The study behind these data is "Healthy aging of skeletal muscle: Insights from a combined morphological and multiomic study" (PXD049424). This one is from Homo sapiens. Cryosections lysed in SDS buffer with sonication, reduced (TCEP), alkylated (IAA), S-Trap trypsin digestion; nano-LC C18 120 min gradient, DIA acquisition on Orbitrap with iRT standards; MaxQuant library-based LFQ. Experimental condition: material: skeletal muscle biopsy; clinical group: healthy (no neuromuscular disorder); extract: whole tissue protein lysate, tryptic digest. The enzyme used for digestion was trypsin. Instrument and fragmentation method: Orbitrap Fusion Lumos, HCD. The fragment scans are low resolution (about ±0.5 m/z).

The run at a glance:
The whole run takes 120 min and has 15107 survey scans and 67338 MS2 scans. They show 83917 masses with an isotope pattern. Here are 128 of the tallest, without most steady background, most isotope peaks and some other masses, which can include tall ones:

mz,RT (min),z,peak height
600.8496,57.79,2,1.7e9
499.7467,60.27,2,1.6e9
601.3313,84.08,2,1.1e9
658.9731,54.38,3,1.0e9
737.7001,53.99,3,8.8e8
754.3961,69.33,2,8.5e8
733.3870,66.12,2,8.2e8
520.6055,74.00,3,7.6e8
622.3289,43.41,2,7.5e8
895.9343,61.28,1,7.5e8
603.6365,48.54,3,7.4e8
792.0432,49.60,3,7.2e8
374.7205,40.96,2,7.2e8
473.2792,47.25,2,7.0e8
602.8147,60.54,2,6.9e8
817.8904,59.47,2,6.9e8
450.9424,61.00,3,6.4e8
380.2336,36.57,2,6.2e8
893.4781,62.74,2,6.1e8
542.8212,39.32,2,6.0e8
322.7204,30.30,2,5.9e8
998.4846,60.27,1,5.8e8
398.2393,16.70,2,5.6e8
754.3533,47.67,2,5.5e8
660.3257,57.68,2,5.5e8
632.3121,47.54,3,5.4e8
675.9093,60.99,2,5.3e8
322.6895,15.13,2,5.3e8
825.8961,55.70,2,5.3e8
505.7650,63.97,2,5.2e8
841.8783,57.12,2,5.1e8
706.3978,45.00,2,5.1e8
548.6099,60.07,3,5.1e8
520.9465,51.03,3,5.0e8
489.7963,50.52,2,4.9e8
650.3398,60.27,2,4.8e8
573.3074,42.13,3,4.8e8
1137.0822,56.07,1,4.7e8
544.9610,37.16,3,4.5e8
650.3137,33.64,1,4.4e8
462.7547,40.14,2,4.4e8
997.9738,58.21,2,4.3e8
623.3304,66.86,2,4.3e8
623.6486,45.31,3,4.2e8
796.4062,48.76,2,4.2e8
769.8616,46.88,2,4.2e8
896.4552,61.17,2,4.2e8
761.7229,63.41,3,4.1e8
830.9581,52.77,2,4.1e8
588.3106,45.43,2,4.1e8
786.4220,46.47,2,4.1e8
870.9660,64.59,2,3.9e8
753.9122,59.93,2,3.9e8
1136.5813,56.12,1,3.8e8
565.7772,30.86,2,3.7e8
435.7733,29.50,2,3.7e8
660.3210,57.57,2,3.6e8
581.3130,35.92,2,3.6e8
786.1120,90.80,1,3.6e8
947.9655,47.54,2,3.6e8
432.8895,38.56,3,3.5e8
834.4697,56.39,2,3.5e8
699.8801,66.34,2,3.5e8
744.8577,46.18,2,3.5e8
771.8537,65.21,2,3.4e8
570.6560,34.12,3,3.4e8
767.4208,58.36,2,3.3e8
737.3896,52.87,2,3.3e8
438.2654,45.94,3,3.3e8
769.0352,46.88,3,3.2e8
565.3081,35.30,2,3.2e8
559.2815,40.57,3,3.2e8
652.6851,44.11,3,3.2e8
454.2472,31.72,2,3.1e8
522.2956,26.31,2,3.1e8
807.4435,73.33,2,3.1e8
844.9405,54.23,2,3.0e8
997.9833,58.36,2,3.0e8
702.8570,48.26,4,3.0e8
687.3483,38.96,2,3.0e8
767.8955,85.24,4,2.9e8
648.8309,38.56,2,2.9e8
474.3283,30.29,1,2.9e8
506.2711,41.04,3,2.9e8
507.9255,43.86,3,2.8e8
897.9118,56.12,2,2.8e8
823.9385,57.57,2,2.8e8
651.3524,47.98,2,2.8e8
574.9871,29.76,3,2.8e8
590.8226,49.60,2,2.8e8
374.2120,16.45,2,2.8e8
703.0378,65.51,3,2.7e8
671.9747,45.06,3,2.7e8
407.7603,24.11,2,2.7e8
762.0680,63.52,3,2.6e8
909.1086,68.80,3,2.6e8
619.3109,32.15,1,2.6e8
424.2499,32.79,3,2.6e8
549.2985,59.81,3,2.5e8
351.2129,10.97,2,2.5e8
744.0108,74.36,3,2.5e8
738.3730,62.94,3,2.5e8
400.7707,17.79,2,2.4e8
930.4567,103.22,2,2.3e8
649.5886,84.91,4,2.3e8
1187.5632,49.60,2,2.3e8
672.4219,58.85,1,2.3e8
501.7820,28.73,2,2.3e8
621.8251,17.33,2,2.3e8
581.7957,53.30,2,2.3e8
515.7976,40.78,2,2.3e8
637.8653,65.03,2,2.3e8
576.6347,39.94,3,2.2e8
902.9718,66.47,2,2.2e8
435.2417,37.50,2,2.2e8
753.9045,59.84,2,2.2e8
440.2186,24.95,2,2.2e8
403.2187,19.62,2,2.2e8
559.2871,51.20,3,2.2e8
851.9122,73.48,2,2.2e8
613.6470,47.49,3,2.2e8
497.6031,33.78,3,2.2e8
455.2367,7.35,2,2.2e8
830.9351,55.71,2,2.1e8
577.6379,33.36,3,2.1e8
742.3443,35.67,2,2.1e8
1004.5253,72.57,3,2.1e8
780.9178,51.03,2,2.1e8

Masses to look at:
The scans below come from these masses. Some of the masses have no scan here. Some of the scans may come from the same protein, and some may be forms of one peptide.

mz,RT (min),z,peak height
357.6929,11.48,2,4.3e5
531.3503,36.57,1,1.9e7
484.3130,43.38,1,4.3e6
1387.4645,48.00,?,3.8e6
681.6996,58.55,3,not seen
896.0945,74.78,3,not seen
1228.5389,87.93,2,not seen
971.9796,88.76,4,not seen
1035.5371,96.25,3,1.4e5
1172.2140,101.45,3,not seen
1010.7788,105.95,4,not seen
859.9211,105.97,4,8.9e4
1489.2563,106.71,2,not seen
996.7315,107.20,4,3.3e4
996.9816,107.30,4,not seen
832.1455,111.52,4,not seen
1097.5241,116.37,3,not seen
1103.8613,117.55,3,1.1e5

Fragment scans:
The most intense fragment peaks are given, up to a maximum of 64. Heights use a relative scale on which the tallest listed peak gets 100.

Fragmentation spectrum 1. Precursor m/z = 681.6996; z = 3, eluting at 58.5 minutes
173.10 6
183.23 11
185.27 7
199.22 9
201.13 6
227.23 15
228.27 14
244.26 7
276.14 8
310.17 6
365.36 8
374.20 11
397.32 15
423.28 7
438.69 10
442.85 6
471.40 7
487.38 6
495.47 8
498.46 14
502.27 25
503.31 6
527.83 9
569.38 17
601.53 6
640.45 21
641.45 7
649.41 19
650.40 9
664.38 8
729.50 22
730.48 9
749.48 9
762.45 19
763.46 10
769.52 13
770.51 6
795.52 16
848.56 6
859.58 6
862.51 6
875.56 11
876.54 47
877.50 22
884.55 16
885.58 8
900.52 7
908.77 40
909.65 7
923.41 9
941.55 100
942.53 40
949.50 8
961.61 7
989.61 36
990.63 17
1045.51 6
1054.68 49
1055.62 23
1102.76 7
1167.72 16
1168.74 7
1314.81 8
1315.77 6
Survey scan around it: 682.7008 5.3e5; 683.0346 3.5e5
Likeliest peptide: KVPEFQFLIGDEAATHLK - high, 99%
From: Mannose-6-phosphate isomerase (MPI, P34949)
Peaks accounted for:
173.10 6 unknown
183.23 11 unknown
185.27 7 unknown
199.22 9 y3(2+)
201.13 6 unknown
227.23 15 unknown
228.27 14 unknown
244.26 7 unknown
276.14 8 unknown
310.17 6 unknown
365.36 8 b6(2+)
374.20 11 unknown
397.32 15 y3
423.28 7 unknown
438.69 10 unknown
442.85 6 y8(2+)
471.40 7 y9(2+)
487.38 6 unknown
495.47 8 b8(2+)
498.46 14 y4
502.27 25 unknown
503.31 6 unknown
527.83 9 y10(2+)
569.38 17 y5
601.53 6 b5
640.45 21 y6
641.45 7 y6 M+1
649.41 19 unknown
650.40 9 unknown
664.38 8 unknown
729.50 22 b6
730.48 9 b6 M+1
749.48 9 unknown
762.45 19 unknown
763.46 10 unknown
769.52 13 y7
770.51 6 y7 M+1
795.52 16 y14(2+)
848.56 6 a7
859.58 6 b7-17
862.51 6 unknown
875.56 11 unknown
876.54 47 b7
877.50 22 b7 M+1
884.55 16 y8
885.58 8 y8 M+1
900.52 7 unknown
908.77 40 y16(2+)
909.65 7 unknown
923.41 9 unknown
941.55 100 y9
942.53 40 y9 M+1
949.50 8 unknown
961.61 7 a8
989.61 36 b8
990.63 17 b8 M+1
1045.51 6 unknown
1054.68 49 y10
1055.62 23 y10 M+1
1102.76 7 b9
1167.72 16 y11
1168.74 7 y11 M+1
1314.81 8 y12
1315.77 6 y12 M+1

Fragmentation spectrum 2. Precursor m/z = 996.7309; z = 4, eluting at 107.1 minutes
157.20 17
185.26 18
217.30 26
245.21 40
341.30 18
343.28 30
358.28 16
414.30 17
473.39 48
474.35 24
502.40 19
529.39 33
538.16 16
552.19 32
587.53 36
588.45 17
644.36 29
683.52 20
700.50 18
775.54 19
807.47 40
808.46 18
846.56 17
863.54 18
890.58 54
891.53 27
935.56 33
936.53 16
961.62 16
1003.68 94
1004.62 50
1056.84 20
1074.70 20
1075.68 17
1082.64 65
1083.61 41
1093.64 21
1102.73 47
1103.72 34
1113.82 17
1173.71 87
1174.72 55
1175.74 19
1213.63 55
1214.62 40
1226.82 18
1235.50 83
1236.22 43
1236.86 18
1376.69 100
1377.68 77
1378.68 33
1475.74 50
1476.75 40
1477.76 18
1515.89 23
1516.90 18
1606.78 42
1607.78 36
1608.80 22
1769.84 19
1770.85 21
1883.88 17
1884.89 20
Likeliest peptide: AAFNSGKVDIVAINDPFIDLNYMVYMFQYDSTHGK - high, 99%
From: Glyceraldehyde-3-phosphate dehydrogenase (GAPDH, P04406)
Peaks accounted for:
157.20 17 unknown
185.26 18 unknown
217.30 26 unknown
245.21 40 unknown
341.30 18 y3
343.28 30 unknown
358.28 16 unknown
414.30 17 unknown
473.39 48 b5-18
474.35 24 unknown
502.40 19 b10(2+)
529.39 33 y5
538.16 16 unknown
552.19 32 b11(2+)
587.53 36 b12(2+)
588.45 17 unknown
644.36 29 y6
683.52 20 unknown
700.50 18 unknown
775.54 19 b8
807.47 40 y7
808.46 18 y7 M+1
846.56 17 unknown
863.54 18 unknown
890.58 54 b9
891.53 27 b9 M+1
935.56 33 y8
936.53 16 y8 M+1
961.62 16 y24(3+)
1003.68 94 b10
1004.62 50 b10 M+1
1056.84 20 y17(2+)
1074.70 20 a11
1075.68 17 unknown
1082.64 65 y9
1083.61 41 y9 M+1
1093.64 21 unknown
1102.73 47 b11
1103.72 34 b11 M+1
1113.82 17 unknown
1173.71 87 b12
1174.72 55 b12 M+1
1175.74 19 unknown
1213.63 55 y10
1214.62 40 y10 M+1
1226.82 18 unknown
1235.50 83 y20(2+)
1236.22 43 unknown
1236.86 18 unknown
1376.69 100 y11
1377.68 77 y11 M+1
1378.68 33 unknown
1475.74 50 y12
1476.75 40 y12 M+1
1477.76 18 unknown
1515.89 23 b15
1516.90 18 b15 M+1
1606.78 42 y13
1607.78 36 y13 M+1
1608.80 22 unknown
1769.84 19 y14
1770.85 21 y14 M+1
1883.88 17 y15
1884.89 20 y15 M+1

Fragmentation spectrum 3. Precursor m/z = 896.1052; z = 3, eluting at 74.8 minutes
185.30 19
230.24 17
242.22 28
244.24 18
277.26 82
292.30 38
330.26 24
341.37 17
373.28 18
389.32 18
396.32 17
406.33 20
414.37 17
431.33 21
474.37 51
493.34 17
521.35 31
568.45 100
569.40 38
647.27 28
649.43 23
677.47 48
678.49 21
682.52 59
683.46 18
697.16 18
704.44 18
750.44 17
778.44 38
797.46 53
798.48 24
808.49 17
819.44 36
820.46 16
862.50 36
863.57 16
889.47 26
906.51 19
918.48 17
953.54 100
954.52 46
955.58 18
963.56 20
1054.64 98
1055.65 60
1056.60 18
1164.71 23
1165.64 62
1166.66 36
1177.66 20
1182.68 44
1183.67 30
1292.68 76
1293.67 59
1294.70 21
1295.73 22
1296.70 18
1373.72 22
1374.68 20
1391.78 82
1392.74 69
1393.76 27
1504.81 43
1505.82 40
Likeliest peptide: VFPLSC(cam)AVQQYAWGKMGSNSEVAR with an M+1 precursor - medium, 75% or none of these - very low, 25%
From: Mannose-6-phosphate isomerase (MPI, P34949), if the peptide is right
Peaks accounted for:
185.30 19 unknown
230.24 17 unknown
242.22 28 unknown
244.24 18 unknown
277.26 82 unknown
292.30 38 unknown
330.26 24 unknown
341.37 17 unknown
373.28 18 unknown
389.32 18 unknown
396.32 17 unknown
406.33 20 unknown
414.37 17 unknown
431.33 21 unknown
474.37 51 y4
493.34 17 unknown
521.35 31 unknown
568.45 100 y11(2+)
569.40 38 unknown
647.27 28 unknown
649.43 23 unknown
677.47 48 unknown
678.49 21 unknown
682.52 59 unknown
683.46 18 unknown
697.16 18 y13(2+)
704.44 18 b6
750.44 17 unknown
778.44 38 y14(2+)
797.46 53 unknown
798.48 24 unknown
808.49 17 unknown
819.44 36 y8
820.46 16 y8 M+1
862.50 36 unknown
863.57 16 unknown
889.47 26 unknown
906.51 19 y16(2+)
918.48 17 unknown
953.54 100 b17-18(2+)
954.52 46 unknown
955.58 18 unknown
963.56 20 unknown
1054.64 98 unknown
1055.65 60 unknown
1056.60 18 unknown
1164.71 23 unknown
1165.64 62 unknown
1166.66 36 unknown
1177.66 20 unknown
1182.68 44 unknown
1183.67 30 unknown
1292.68 76 unknown
1293.67 59 unknown
1294.70 21 unknown
1295.73 22 unknown
1296.70 18 unknown
1373.72 22 unknown
1374.68 20 unknown
1391.78 82 unknown
1392.74 69 unknown
1393.76 27 unknown
1504.81 43 unknown
1505.82 40 unknown

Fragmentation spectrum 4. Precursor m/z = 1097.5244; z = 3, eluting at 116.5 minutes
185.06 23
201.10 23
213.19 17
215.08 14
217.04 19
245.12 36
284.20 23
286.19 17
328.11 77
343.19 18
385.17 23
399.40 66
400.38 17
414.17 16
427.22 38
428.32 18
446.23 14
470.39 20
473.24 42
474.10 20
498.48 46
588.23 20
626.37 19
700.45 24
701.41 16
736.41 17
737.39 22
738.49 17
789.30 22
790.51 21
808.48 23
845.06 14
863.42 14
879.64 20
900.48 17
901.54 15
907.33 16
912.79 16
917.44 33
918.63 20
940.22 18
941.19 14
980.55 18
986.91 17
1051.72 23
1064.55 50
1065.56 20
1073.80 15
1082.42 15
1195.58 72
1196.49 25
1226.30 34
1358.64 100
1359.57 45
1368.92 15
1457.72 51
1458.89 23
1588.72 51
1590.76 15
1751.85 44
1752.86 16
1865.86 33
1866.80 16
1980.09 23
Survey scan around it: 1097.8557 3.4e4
Likeliest peptide: no confident match

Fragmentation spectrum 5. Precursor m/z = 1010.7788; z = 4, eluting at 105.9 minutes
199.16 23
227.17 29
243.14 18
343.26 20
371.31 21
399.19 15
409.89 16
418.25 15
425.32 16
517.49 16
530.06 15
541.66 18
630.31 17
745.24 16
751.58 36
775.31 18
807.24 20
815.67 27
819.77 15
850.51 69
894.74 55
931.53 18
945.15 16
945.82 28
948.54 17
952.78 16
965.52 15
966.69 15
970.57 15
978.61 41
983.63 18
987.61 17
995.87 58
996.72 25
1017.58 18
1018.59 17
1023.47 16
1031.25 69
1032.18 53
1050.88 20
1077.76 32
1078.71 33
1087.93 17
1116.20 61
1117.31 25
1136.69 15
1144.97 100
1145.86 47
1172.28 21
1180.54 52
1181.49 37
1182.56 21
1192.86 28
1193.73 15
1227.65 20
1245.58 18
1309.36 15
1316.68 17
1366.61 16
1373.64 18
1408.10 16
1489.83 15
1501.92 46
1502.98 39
Likeliest peptide: none found

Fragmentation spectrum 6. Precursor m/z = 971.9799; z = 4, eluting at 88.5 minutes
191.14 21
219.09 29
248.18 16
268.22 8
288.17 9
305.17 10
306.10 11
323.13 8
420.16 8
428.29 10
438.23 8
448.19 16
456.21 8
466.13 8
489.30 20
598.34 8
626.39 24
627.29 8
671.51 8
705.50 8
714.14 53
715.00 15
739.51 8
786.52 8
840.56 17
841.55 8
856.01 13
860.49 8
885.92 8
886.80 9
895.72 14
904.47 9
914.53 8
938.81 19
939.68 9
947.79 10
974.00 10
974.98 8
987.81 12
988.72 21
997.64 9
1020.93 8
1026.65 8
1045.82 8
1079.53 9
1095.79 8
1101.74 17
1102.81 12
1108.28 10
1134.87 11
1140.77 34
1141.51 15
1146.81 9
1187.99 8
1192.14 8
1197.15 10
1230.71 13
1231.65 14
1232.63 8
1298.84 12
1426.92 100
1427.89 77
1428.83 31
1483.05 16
Likeliest peptide: SMSC(cam)PSTGLTEDILTHIGNVASSVPVENFTIHGGLSR with an M+1 precursor - low, 55% or SMSC(cam)PSTGLTEDILTHIGN(deam)VASSVPVENFTIHGGLSR - very low, 15% or SMSC(cam)PSTGLTEDILTHIGNVASSVPVEN(deam)FTIHGGLSR - very low, 5% or none of these - very low, 25%
From: 2-oxoglutarate dehydrogenase complex component E1 (OGDH, Q02218), if the peptide is right
Peaks accounted for, assuming the first:
191.14 21 a2
219.09 29 b2
248.18 16 unknown
268.22 8 unknown
288.17 9 b3-18
305.17 10 unknown
306.10 11 b3
323.13 8 unknown
420.16 8 unknown
428.29 10 unknown
438.23 8 a4
448.19 16 b4-18
456.21 8 unknown
466.13 8 b4
489.30 20 y5
598.34 8 unknown
626.39 24 y6
627.29 8 y6 M+1
671.51 8 unknown
705.50 8 unknown
714.14 53 y13(2+)
715.00 15 unknown
739.51 8 y7
786.52 8 unknown
840.56 17 y8
841.55 8 y8 M+1
856.01 13 unknown
860.49 8 unknown
885.92 8 y17(2+)
886.80 9 unknown
895.72 14 unknown
904.47 9 unknown
914.53 8 unknown
938.81 19 unknown
939.68 9 unknown
947.79 10 unknown
974.00 10 unknown
974.98 8 unknown
987.81 12 y9
988.72 21 y28(3+)
997.64 9 unknown
1020.93 8 unknown
1026.65 8 y29(3+)
1045.82 8 unknown
1079.53 9 unknown
1095.79 8 unknown
1101.74 17 y10
1102.81 12 y10 M+1
1108.28 10 y32(3+)
1134.87 11 unknown
1140.77 34 unknown
1141.51 15 unknown
1146.81 9 unknown
1187.99 8 unknown
1192.14 8 unknown
1197.15 10 unknown
1230.71 13 y11
1231.65 14 unknown
1232.63 8 unknown
1298.84 12 unknown
1426.92 100 y13
1427.89 77 y13 M+1
1428.83 31 unknown
1483.05 16 unknown

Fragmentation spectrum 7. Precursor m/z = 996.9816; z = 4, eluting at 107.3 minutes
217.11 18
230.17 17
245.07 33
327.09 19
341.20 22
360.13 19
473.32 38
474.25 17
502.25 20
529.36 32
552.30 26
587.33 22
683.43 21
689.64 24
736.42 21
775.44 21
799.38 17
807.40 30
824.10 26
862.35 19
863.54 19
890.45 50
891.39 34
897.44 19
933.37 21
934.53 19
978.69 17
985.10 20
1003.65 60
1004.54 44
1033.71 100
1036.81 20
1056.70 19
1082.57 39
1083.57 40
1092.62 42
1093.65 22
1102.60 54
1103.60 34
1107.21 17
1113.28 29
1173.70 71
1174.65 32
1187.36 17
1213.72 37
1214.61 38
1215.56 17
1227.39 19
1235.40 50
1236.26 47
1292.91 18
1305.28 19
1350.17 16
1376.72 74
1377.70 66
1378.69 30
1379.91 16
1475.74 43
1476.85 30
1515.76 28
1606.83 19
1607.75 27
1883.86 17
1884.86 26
Likeliest peptide: AAFNSGKVDIVAINDPFIDLNYMVYMFQ(deam)YDSTHGK - low, 45% or AAFNSGKVDIVAINDPFIDLN(deam)YMVYMFQYDSTHGK - very low, 25% or AAFNSGKVDIVAINDPFIDLNYMVYMFQYDSTHGK with an M+1 precursor - very low, 20%
From: Glyceraldehyde-3-phosphate dehydrogenase (GAPDH, P04406)
Peaks accounted for, assuming the first:
217.11 18 unknown
230.17 17 unknown
245.07 33 unknown
327.09 19 unknown
341.20 22 y3
360.13 19 unknown
473.32 38 b5-18
474.25 17 unknown
502.25 20 b10(2+)
529.36 32 y5
552.30 26 b11(2+)
587.33 22 b12(2+)
683.43 21 unknown
689.64 24 y11(2+)
736.42 21 unknown
775.44 21 b8
799.38 17 unknown
807.40 30 y7
824.10 26 y20(3+)
862.35 19 unknown
863.54 19 unknown
890.45 50 b9
891.39 34 b9 M+1
897.44 19 unknown
933.37 21 unknown
934.53 19 unknown
978.69 17 unknown
985.10 20 unknown
1003.65 60 b10
1004.54 44 b10 M+1
1033.71 100 unknown
1036.81 20 unknown
1056.70 19 unknown
1082.57 39 unknown
1083.57 40 y9
1092.62 42 unknown
1093.65 22 unknown
1102.60 54 b11
1103.60 34 b11 M+1
1107.21 17 unknown
1113.28 29 unknown
1173.70 71 b12
1174.65 32 b12 M+1
1187.36 17 y19(2+)
1213.72 37 unknown
1214.61 38 y10
1215.56 17 y10 M+1
1227.39 19 unknown
1235.40 50 y20(2+)
1236.26 47 unknown
1292.91 18 y21(2+)
1305.28 19 unknown
1350.17 16 y22(2+)
1376.72 74 unknown
1377.70 66 y11
1378.69 30 y11 M+1
1379.91 16 unknown
1475.74 43 unknown
1476.85 30 unknown
1515.76 28 b15
1606.83 19 unknown
1607.75 27 y13
1883.86 17 unknown
1884.86 26 y15

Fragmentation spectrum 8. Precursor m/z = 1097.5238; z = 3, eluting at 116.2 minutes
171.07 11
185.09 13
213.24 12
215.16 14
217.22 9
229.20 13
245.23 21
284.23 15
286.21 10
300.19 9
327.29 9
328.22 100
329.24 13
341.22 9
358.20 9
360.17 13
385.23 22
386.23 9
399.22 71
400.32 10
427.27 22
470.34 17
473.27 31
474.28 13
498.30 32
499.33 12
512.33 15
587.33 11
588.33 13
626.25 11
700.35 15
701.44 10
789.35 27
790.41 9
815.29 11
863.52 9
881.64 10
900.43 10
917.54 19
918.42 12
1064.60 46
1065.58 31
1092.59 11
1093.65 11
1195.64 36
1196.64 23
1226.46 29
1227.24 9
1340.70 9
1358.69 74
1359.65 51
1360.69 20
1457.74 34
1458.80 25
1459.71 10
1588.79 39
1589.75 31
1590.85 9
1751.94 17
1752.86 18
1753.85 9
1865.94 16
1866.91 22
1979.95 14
Likeliest peptide: VDIVAINDPFIDLNYMVYMFQYD(-h2o)STHGK - low, 50% or VDIVAINDPFIDLNYMVYMFQYDST(-h2o)HGK - very low, 25% or VDIVAINDPFIDLNYMVYMFQYDS(-h2o)THGK - very low, 15%
The fragments leave the site open.
From: Glyceraldehyde-3-phosphate dehydrogenase (GAPDH, P04406)
Peaks accounted for, assuming the first:
171.07 11 unknown
185.09 13 unknown
213.24 12 unknown
215.16 14 b2
217.22 9 unknown
229.20 13 unknown
245.23 21 unknown
284.23 15 unknown
286.21 10 unknown
300.19 9 a3
327.29 9 unknown
328.22 100 b3
329.24 13 unknown
341.22 9 y3
358.20 9 unknown
360.17 13 unknown
385.23 22 unknown
386.23 9 unknown
399.22 71 unknown
400.32 10 unknown
427.27 22 b4
470.34 17 a5
473.27 31 unknown
474.28 13 unknown
498.30 32 b5
499.33 12 b5 M+1
512.33 15 y5-17
587.33 11 unknown
588.33 13 unknown
626.25 11 y6
700.35 15 unknown
701.44 10 unknown
789.35 27 y7
790.41 9 y7 M+1
815.29 11 unknown
863.52 9 unknown
881.64 10 unknown
900.43 10 y8-17
917.54 19 y8
918.42 12 y8 M+1
1064.60 46 y9
1065.58 31 y9 M+1
1092.59 11 unknown
1093.65 11 unknown
1195.64 36 y10
1196.64 23 y10 M+1
1226.46 29 y20(2+)
1227.24 9 unknown
1340.70 9 y22(2+) or y11-18
1358.69 74 y11
1359.65 51 y11 M+1
1360.69 20 unknown
1457.74 34 y12
1458.80 25 y12 M+1
1459.71 10 unknown
1588.79 39 y13
1589.75 31 y13 M+1
1590.85 9 unknown
1751.94 17 y14
1752.86 18 y14 M+1
1753.85 9 unknown
1865.94 16 y15
1866.91 22 y15 M+1
1979.95 14 unknown

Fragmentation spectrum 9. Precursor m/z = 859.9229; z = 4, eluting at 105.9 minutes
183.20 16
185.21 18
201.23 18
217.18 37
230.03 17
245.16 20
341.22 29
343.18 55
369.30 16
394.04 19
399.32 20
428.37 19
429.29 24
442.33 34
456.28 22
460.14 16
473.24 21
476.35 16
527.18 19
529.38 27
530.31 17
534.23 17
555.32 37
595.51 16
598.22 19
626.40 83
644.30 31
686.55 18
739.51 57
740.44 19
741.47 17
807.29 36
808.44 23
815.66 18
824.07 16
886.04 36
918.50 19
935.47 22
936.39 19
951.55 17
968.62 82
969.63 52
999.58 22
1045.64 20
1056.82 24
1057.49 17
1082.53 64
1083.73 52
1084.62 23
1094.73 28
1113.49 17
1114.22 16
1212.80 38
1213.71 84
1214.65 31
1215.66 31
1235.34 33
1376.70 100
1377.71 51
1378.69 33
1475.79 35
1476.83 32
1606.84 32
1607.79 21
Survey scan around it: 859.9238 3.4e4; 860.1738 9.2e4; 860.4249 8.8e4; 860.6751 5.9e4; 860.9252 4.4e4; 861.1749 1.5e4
Compared with scan 2, the neutral mass is about 547.23 Da lighter. Shared peaks include that scan's y8, y9, y10, y11, y12, y13, y17(2+) and y20(2+). Moved by the same mass: scan 2's b9 to 343.18 (b3 here), b10 to 456.28 (b4 here), b11 to 555.32 (b5 here), b12 to 626.40 (b6 here), b15 to 968.62 (b9 here).
Likeliest peptide: KVDIVAINDPFIDLNYMVYMFQYDSTHGK - high, 99%
From: Glyceraldehyde-3-phosphate dehydrogenase (GAPDH, P04406)
Peaks accounted for:
183.20 16 unknown
185.21 18 unknown
201.23 18 unknown
217.18 37 unknown
230.03 17 unknown
245.16 20 unknown
341.22 29 y3
343.18 55 b3
369.30 16 unknown
394.04 19 unknown
399.32 20 unknown
428.37 19 a4
429.29 24 unknown
442.33 34 y4
456.28 22 b4
460.14 16 unknown
473.24 21 unknown
476.35 16 unknown
527.18 19 unknown
529.38 27 y5
530.31 17 unknown
534.23 17 unknown
555.32 37 b5
595.51 16 unknown
598.22 19 unknown
626.40 83 b6
644.30 31 y6
686.55 18 unknown
739.51 57 b7
740.44 19 b7 M+1
741.47 17 unknown
807.29 36 y7
808.44 23 y7 M+1
815.66 18 unknown
824.07 16 y20(3+)
886.04 36 unknown
918.50 19 y8-17
935.47 22 y8
936.39 19 unknown
951.55 17 b9-17
968.62 82 b9
969.63 52 b9 M+1
999.58 22 unknown
1045.64 20 unknown
1056.82 24 y17(2+)
1057.49 17 unknown
1082.53 64 y9
1083.73 52 unknown
1084.62 23 unknown
1094.73 28 unknown
1113.49 17 y18(2+)
1114.22 16 unknown
1212.80 38 b11
1213.71 84 y10
1214.65 31 y10 M+1
1215.66 31 unknown
1235.34 33 y20(2+)
1376.70 100 y11
1377.71 51 y11 M+1
1378.69 33 unknown
1475.79 35 y12
1476.83 32 y12 M+1
1606.84 32 y13
1607.79 21 y13 M+1

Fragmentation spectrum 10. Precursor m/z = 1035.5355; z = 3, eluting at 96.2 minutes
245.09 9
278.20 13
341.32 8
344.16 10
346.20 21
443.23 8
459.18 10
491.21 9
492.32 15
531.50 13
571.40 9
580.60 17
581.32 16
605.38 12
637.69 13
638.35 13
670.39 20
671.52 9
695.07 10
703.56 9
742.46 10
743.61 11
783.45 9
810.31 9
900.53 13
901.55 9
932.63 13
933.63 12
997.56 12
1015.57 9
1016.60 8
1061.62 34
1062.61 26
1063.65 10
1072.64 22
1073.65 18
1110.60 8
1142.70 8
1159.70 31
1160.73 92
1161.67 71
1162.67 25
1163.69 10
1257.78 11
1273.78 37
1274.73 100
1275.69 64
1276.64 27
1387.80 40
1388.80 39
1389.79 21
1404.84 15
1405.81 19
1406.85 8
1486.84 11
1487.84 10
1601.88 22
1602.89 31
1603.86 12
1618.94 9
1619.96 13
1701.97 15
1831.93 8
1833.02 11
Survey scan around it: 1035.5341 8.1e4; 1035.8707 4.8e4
Likeliest peptide: KVLETVFDEVIMVDVLDSGDSAHLTLMK - high, 99%
From: Glycogenin-1 (GYG1, P46976)
Peaks accounted for:
245.09 9 unknown
278.20 13 y2
341.32 8 b3
344.16 10 unknown
346.20 21 unknown
443.23 8 unknown
459.18 10 unknown
491.21 9 unknown
492.32 15 y4
531.50 13 b9(2+)
571.40 9 b5
580.60 17 y11(2+)
581.32 16 unknown
605.38 12 y5
637.69 13 b11(2+)
638.35 13 unknown
670.39 20 b6
671.52 9 b6 M+1
695.07 10 unknown
703.56 9 unknown
742.46 10 y6
743.61 11 unknown
783.45 9 unknown
810.31 9 b14(2+)
900.53 13 y8
901.55 9 y8 M+1
932.63 13 b8
933.63 12 unknown
997.56 12 y9-18
1015.57 9 y9
1016.60 8 unknown
1061.62 34 b9
1062.61 26 b9 M+1
1063.65 10 unknown
1072.64 22 y10
1073.65 18 y10 M+1
1110.60 8 unknown
1142.70 8 b10-18 or y11-17
1159.70 31 y11
1160.73 92 b10
1161.67 71 b10 M+1
1162.67 25 unknown
1163.69 10 unknown
1257.78 11 unknown
1273.78 37 b11
1274.73 100 y12
1275.69 64 y12 M+1
1276.64 27 unknown
1387.80 40 y13
1388.80 39 y13 M+1
1389.79 21 unknown
1404.84 15 b12
1405.81 19 unknown
1406.85 8 unknown
1486.84 11 y14
1487.84 10 y14 M+1
1601.88 22 y15
1602.89 31 unknown
1603.86 12 unknown
1618.94 9 b14
1619.96 13 unknown
1701.97 15 unknown
1831.93 8 y17
1833.02 11 y17 M+1

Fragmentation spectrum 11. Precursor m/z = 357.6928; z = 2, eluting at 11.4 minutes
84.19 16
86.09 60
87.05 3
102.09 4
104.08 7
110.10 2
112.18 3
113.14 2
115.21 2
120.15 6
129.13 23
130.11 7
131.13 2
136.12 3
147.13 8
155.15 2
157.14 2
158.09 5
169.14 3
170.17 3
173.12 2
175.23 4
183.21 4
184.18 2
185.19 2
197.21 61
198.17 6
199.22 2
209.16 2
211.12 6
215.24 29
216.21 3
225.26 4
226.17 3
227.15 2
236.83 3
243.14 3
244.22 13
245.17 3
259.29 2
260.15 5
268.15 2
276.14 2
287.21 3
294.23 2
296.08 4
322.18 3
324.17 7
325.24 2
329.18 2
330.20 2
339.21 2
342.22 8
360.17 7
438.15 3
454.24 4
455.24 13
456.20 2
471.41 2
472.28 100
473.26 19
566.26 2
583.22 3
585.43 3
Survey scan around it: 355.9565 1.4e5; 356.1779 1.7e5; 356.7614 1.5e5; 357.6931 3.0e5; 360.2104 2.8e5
Likeliest peptide: GANPDLK - low, 50% or none of these - low, 50%
From: Cyclin-dependent kinase 4 inhibitor C (CDKN2C, P42773), if the peptide is right
Peaks accounted for:
84.19 16 unknown
86.09 60 Imm-L/I
87.05 3 unknown
102.09 4 unknown
104.08 7 unknown
110.10 2 unknown
112.18 3 unknown
113.14 2 unknown
115.21 2 unknown
120.15 6 unknown
129.13 23 b2
130.11 7 unknown
131.13 2 unknown
136.12 3 unknown
147.13 8 y1
155.15 2 unknown
157.14 2 unknown
158.09 5 unknown
169.14 3 unknown
170.17 3 unknown
173.12 2 unknown
175.23 4 unknown
183.21 4 unknown
184.18 2 unknown
185.19 2 unknown
197.21 61 unknown
198.17 6 unknown
199.22 2 unknown
209.16 2 unknown
211.12 6 unknown
215.24 29 a3
216.21 3 unknown
225.26 4 unknown
226.17 3 unknown
227.15 2 unknown
236.83 3 unknown
243.14 3 unknown
244.22 13 unknown
245.17 3 unknown
259.29 2 unknown
260.15 5 y2
268.15 2 unknown
276.14 2 unknown
287.21 3 unknown
294.23 2 unknown
296.08 4 unknown
322.18 3 b4-18
324.17 7 unknown
325.24 2 unknown
329.18 2 unknown
330.20 2 unknown
339.21 2 unknown
342.22 8 unknown
360.17 7 unknown
438.15 3 b5-17
454.24 4 y4-18
455.24 13 b5
456.20 2 b5 M+1
471.41 2 unknown
472.28 100 y4
473.26 19 y4 M+1
566.26 2 unknown
583.22 3 unknown
585.43 3 unknown

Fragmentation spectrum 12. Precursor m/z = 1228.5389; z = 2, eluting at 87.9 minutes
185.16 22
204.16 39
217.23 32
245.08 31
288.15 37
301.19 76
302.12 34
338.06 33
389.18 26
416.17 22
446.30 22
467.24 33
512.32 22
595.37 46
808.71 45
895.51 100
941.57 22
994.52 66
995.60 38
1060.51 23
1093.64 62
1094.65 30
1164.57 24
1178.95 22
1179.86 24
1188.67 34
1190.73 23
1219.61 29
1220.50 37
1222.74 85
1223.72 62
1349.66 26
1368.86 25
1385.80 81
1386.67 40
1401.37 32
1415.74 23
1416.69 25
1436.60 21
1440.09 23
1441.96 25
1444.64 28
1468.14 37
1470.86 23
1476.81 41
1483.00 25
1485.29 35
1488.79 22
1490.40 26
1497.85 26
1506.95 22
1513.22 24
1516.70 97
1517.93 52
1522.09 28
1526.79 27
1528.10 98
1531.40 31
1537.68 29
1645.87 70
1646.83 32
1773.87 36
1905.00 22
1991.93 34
Likeliest peptide: IMGYSMQEMYEVVSNVQEYR - fairly high, 90%
From: Coenzyme Q-binding protein COQ10 homolog A, mitochondrial (COQ10A, Q96MF6)
Peaks accounted for:
185.16 22 unknown
204.16 39 unknown
217.23 32 a2
245.08 31 b2
288.15 37 unknown
301.19 76 unknown
302.12 34 unknown
338.06 33 y2
389.18 26 unknown
416.17 22 unknown
446.30 22 unknown
467.24 33 y3
512.32 22 unknown
595.37 46 y4
808.71 45 y6
895.51 100 y7
941.57 22 unknown
994.52 66 y8
995.60 38 y8 M+1
1060.51 23 unknown
1093.64 62 y9
1094.65 30 y9 M+1
1164.57 24 unknown
1178.95 22 unknown
1179.86 24 unknown
1188.67 34 unknown
1190.73 23 unknown
1219.61 29 precursor-18(2+)
1220.50 37 precursor-17(2+)
1222.74 85 y10
1223.72 62 y10 M+1
1349.66 26 unknown
1368.86 25 y11-17
1385.80 81 y11
1386.67 40 y11 M+1
1401.37 32 unknown
1415.74 23 unknown
1416.69 25 unknown
1436.60 21 unknown
1440.09 23 unknown
1441.96 25 unknown
1444.64 28 b12-18
1468.14 37 unknown
1470.86 23 unknown
1476.81 41 unknown
1483.00 25 unknown
1485.29 35 unknown
1488.79 22 unknown
1490.40 26 unknown
1497.85 26 unknown
1506.95 22 unknown
1513.22 24 unknown
1516.70 97 y12
1517.93 52 unknown
1522.09 28 unknown
1526.79 27 unknown
1528.10 98 unknown
1531.40 31 unknown
1537.68 29 unknown
1645.87 70 y13
1646.83 32 y13 M+1
1773.87 36 y14
1905.00 22 y15
1991.93 34 y16

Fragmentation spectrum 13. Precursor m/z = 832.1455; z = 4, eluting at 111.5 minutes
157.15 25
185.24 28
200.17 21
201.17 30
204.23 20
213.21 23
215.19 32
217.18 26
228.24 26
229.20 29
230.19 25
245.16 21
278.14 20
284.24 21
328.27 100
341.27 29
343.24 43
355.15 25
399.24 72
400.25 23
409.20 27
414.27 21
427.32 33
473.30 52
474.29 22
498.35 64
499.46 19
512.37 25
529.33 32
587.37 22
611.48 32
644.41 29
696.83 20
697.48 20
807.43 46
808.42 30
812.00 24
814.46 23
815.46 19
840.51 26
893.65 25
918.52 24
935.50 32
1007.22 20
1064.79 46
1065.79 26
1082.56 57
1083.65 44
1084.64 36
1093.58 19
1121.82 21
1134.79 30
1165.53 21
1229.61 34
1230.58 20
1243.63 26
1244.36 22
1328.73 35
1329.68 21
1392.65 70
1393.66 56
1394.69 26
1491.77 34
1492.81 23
Likeliest peptide: VDIVAINDPFIDLNYMVYM(ox)FQYDSTHGK with an M+1 precursor - low, 55% or VDIVAINDPFIDLN(deam)YMVYM(ox)FQYDSTHGK - very low, 30% or none of these - very low, 15%
From: Glyceraldehyde-3-phosphate dehydrogenase (GAPDH, P04406)
Peaks accounted for, assuming the first:
157.15 25 unknown
185.24 28 unknown
200.17 21 unknown
201.17 30 unknown
204.23 20 y2
213.21 23 unknown
215.19 32 b2
217.18 26 unknown
228.24 26 unknown
229.20 29 unknown
230.19 25 unknown
245.16 21 unknown
278.14 20 unknown
284.24 21 unknown
328.27 100 b3
341.27 29 y3
343.24 43 unknown
355.15 25 unknown
399.24 72 unknown
400.25 23 unknown
409.20 27 unknown
414.27 21 unknown
427.32 33 b4
473.30 52 unknown
474.29 22 unknown
498.35 64 b5
499.46 19 b5 M+1
512.37 25 y5-17
529.33 32 y5
587.37 22 unknown
611.48 32 b6
644.41 29 y6
696.83 20 y11(2+)
697.48 20 unknown
807.43 46 y7
808.42 30 y7 M+1
812.00 24 y13(2+)
814.46 23 unknown
815.46 19 unknown
840.51 26 b8
893.65 25 y14(2+)
918.52 24 y8-17
935.50 32 y8
1007.22 20 y16(2+)
1064.79 46 y17(2+)
1065.79 26 unknown
1082.56 57 y9
1083.65 44 y9 M+1
1084.64 36 unknown
1093.58 19 unknown
1121.82 21 unknown
1134.79 30 unknown
1165.53 21 unknown
1229.61 34 y10
1230.58 20 y10 M+1
1243.63 26 unknown
1244.36 22 unknown
1328.73 35 unknown
1329.68 21 unknown
1392.65 70 y11
1393.66 56 y11 M+1
1394.69 26 unknown
1491.77 34 y12
1492.81 23 unknown

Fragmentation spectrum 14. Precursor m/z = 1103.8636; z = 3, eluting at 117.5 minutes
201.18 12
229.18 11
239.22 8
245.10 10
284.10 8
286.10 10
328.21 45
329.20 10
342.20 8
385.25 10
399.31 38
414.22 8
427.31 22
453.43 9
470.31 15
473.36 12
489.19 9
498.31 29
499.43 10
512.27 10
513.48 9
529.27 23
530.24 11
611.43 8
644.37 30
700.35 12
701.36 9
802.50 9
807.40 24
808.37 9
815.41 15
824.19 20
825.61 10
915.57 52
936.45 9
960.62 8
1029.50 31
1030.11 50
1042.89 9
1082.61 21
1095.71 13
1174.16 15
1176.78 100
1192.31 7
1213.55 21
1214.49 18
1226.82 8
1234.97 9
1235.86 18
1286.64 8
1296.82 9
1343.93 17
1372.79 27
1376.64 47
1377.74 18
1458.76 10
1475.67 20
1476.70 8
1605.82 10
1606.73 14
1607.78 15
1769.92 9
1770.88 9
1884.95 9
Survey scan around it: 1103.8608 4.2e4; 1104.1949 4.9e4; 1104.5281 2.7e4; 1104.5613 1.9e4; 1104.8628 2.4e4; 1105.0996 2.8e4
Likeliest peptide: VDIVAINDPFIDLNYMVYMFQYDSTHGK with an M+1 precursor - medium, 70% or VDIVAIN(deam)DPFIDLNYMVYMFQYDSTHGK - very low, 10% or VDIVAINDPFIDLN(deam)YMVYMFQYDSTHGK - very low, 5%
From: Glyceraldehyde-3-phosphate dehydrogenase (GAPDH, P04406)
Peaks accounted for, assuming the first:
201.18 12 unknown
229.18 11 unknown
239.22 8 unknown
245.10 10 unknown
284.10 8 unknown
286.10 10 unknown
328.21 45 b3
329.20 10 unknown
342.20 8 unknown
385.25 10 unknown
399.31 38 a4
414.22 8 unknown
427.31 22 b4
453.43 9 unknown
470.31 15 a5
473.36 12 unknown
489.19 9 unknown
498.31 29 b5
499.43 10 b5 M+1
512.27 10 y5-17
513.48 9 unknown
529.27 23 y5
530.24 11 y5 M+1
611.43 8 b6
644.37 30 y6
700.35 12 unknown
701.36 9 unknown
802.50 9 unknown
807.40 24 y7
808.37 9 y7 M+1
815.41 15 unknown
824.19 20 unknown
825.61 10 unknown
915.57 52 unknown
936.45 9 unknown
960.62 8 unknown
1029.50 31 unknown
1030.11 50 unknown
1042.89 9 unknown
1082.61 21 y9
1095.71 13 unknown
1174.16 15 unknown
1176.78 100 unknown
1192.31 7 unknown
1213.55 21 y10
1214.49 18 y10 M+1
1226.82 8 y20-17(2+)
1234.97 9 y20(2+)
1235.86 18 unknown
1286.64 8 unknown
1296.82 9 unknown
1343.93 17 unknown
1372.79 27 unknown
1376.64 47 y11
1377.74 18 y11 M+1
1458.76 10 unknown
1475.67 20 y12
1476.70 8 y12 M+1
1605.82 10 unknown
1606.73 14 y13
1607.78 15 y13 M+1
1769.92 9 y14
1770.88 9 y14 M+1
1884.95 9 unknown

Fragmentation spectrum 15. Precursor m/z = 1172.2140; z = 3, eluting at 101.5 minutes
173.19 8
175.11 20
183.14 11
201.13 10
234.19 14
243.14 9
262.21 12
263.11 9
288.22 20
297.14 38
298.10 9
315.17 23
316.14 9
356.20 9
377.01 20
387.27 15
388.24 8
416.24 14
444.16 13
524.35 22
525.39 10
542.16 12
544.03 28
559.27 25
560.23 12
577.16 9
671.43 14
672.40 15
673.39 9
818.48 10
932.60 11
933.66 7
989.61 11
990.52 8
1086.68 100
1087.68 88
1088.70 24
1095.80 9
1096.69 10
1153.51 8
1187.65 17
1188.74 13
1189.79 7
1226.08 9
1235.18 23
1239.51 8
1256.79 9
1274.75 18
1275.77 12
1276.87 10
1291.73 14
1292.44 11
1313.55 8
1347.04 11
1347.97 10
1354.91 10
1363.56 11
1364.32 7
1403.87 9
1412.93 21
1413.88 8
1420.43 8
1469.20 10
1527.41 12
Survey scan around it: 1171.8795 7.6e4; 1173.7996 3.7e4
Likeliest peptide: EANFDINQLYDCNWVVVNCSTPGNFFHVLR - high, 99%
From: 2-oxoglutarate dehydrogenase complex component E1 (OGDH, Q02218)
Peaks accounted for:
173.19 8 a2
175.11 20 y1
183.14 11 b2-18
201.13 10 b2
234.19 14 unknown
243.14 9 unknown
262.21 12 unknown
263.11 9 unknown
288.22 20 y2
297.14 38 b3-18
298.10 9 unknown
315.17 23 b3
316.14 9 unknown
356.20 9 unknown
377.01 20 unknown
387.27 15 y3
388.24 8 unknown
416.24 14 unknown
444.16 13 b4-18
524.35 22 y4
525.39 10 unknown
542.16 12 unknown
544.03 28 y9(2+)
559.27 25 b5-18
560.23 12 unknown
577.16 9 b5
671.43 14 y5
672.40 15 b6-18
673.39 9 unknown
818.48 10 y6
932.60 11 y7
933.66 7 y7 M+1
989.61 11 y8
990.52 8 y8 M+1
1086.68 100 y9
1087.68 88 unknown
1088.70 24 unknown
1095.80 9 unknown
1096.69 10 y19(2+)
1153.51 8 unknown
1187.65 17 y10
1188.74 13 y10 M+1
1189.79 7 unknown
1226.08 9 unknown
1235.18 23 unknown
1239.51 8 unknown
1256.79 9 unknown
1274.75 18 y11
1275.77 12 y11 M+1
1276.87 10 unknown
1291.73 14 unknown
1292.44 11 y22(2+) or b23(2+)
1313.55 8 unknown
1347.04 11 unknown
1347.97 10 unknown
1354.91 10 unknown
1363.56 11 unknown
1364.32 7 unknown
1403.87 9 unknown
1412.93 21 unknown
1413.88 8 unknown
1420.43 8 unknown
1469.20 10 unknown
1527.41 12 y26(2+)

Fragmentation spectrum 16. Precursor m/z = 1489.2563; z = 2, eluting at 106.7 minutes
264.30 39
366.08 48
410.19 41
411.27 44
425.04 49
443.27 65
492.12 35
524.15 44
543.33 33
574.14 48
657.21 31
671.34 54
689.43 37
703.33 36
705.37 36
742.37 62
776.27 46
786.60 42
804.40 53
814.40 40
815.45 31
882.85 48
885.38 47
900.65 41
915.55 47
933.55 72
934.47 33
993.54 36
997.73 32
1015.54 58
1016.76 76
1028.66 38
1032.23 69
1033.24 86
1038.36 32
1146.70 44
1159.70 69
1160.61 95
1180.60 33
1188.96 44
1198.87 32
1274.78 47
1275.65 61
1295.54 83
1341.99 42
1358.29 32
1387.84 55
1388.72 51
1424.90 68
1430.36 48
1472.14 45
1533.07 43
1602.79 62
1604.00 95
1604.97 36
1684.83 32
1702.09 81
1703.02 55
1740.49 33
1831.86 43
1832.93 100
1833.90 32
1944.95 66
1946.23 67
Likeliest peptide: VLETVFDEVIMVDVLDSGDSAHLTLMK with an M+1 precursor - high, 99%
From: Glycogenin-1 (GYG1, P46976)
Peaks accounted for:
264.30 39 unknown
366.08 48 unknown
410.19 41 unknown
411.27 44 unknown
425.04 49 unknown
443.27 65 b4
492.12 35 y4
524.15 44 unknown
543.33 33 unknown
574.14 48 unknown
657.21 31 unknown
671.34 54 b6-18
689.43 37 b6
703.33 36 unknown
705.37 36 unknown
742.37 62 y6
776.27 46 unknown
786.60 42 unknown
804.40 53 b7
814.40 40 unknown
815.45 31 unknown
882.85 48 unknown
885.38 47 unknown
900.65 41 y8
915.55 47 b8-18
933.55 72 b8
934.47 33 b8 M+1
993.54 36 unknown
997.73 32 unknown
1015.54 58 y9
1016.76 76 unknown
1028.66 38 unknown
1032.23 69 unknown
1033.24 86 unknown
1038.36 32 unknown
1146.70 44 unknown
1159.70 69 y11
1160.61 95 unknown
1180.60 33 unknown
1188.96 44 unknown
1198.87 32 unknown
1274.78 47 y12
1275.65 61 unknown
1295.54 83 unknown
1341.99 42 unknown
1358.29 32 unknown
1387.84 55 y13
1388.72 51 y13 M+1
1424.90 68 unknown
1430.36 48 unknown
1472.14 45 unknown
1533.07 43 unknown
1602.79 62 unknown
1604.00 95 unknown
1604.97 36 unknown
1684.83 32 unknown
1702.09 81 unknown
1703.02 55 unknown
1740.49 33 unknown
1831.86 43 y17
1832.93 100 unknown
1833.90 32 unknown
1944.95 66 y18
1946.23 67 unknown

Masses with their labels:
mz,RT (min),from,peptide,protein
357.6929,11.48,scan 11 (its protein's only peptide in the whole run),GANPDLK (only a guess),"CDKN2C, if the peptide is right (rests on one peptide)"
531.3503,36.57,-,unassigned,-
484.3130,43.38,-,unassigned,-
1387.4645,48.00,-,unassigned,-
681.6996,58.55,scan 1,KVPEFQFLIGDEAATHLK,MPI
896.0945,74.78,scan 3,VFPLSC(cam)AVQQYAWGKMGSNSEVAR with an M+1 precursor (uncertain),"MPI, if the peptide is right"
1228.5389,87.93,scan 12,IMGYSMQEMYEVVSNVQEYR,COQ10A
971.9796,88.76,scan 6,SMSC(cam)PSTGLTEDILTHIGNVASSVPVENFTIHGGLSR with an M+1 precursor (uncertain),"OGDH, if the peptide is right"
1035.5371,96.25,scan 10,KVLETVFDEVIMVDVLDSGDSAHLTLMK,GYG1
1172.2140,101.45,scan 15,EANFDINQLYDCNWVVVNCSTPGNFFHVLR,OGDH
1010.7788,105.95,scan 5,unassigned,-
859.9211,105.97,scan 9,KVDIVAINDPFIDLNYMVYMFQYDSTHGK,GAPDH
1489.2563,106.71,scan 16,VLETVFDEVIMVDVLDSGDSAHLTLMK with an M+1 precursor,GYG1
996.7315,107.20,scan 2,AAFNSGKVDIVAINDPFIDLNYMVYMFQYDSTHGK,GAPDH
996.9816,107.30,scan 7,AAFNSGKVDIVAINDPFIDLNYMVYMFQ(deam)YDSTHGK (modification uncertain),GAPDH
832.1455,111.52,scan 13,VDIVAINDPFIDLNYMVYM(ox)FQYDSTHGK with an M+1 precursor (modification uncertain),GAPDH
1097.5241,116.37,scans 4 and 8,VDIVAINDPFIDLNYMVYMFQYD(-h2o)STHGK (site uncertain),GAPDH
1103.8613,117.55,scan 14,VDIVAINDPFIDLNYMVYMFQYDSTHGK with an M+1 precursor (modification uncertain),GAPDH

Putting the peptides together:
- Scans 2, 7, 8, 9, 13 and 14: 3 peptides of Glyceraldehyde-3-phosphate dehydrogenase (GAPDH, P04406). These scans cover residues 21-55 of its 335 residues.
- Scans 10 and 16: 2 peptides of Glycogenin-1 (GYG1, P46976). These scans cover residues 49-76 of its 350 residues.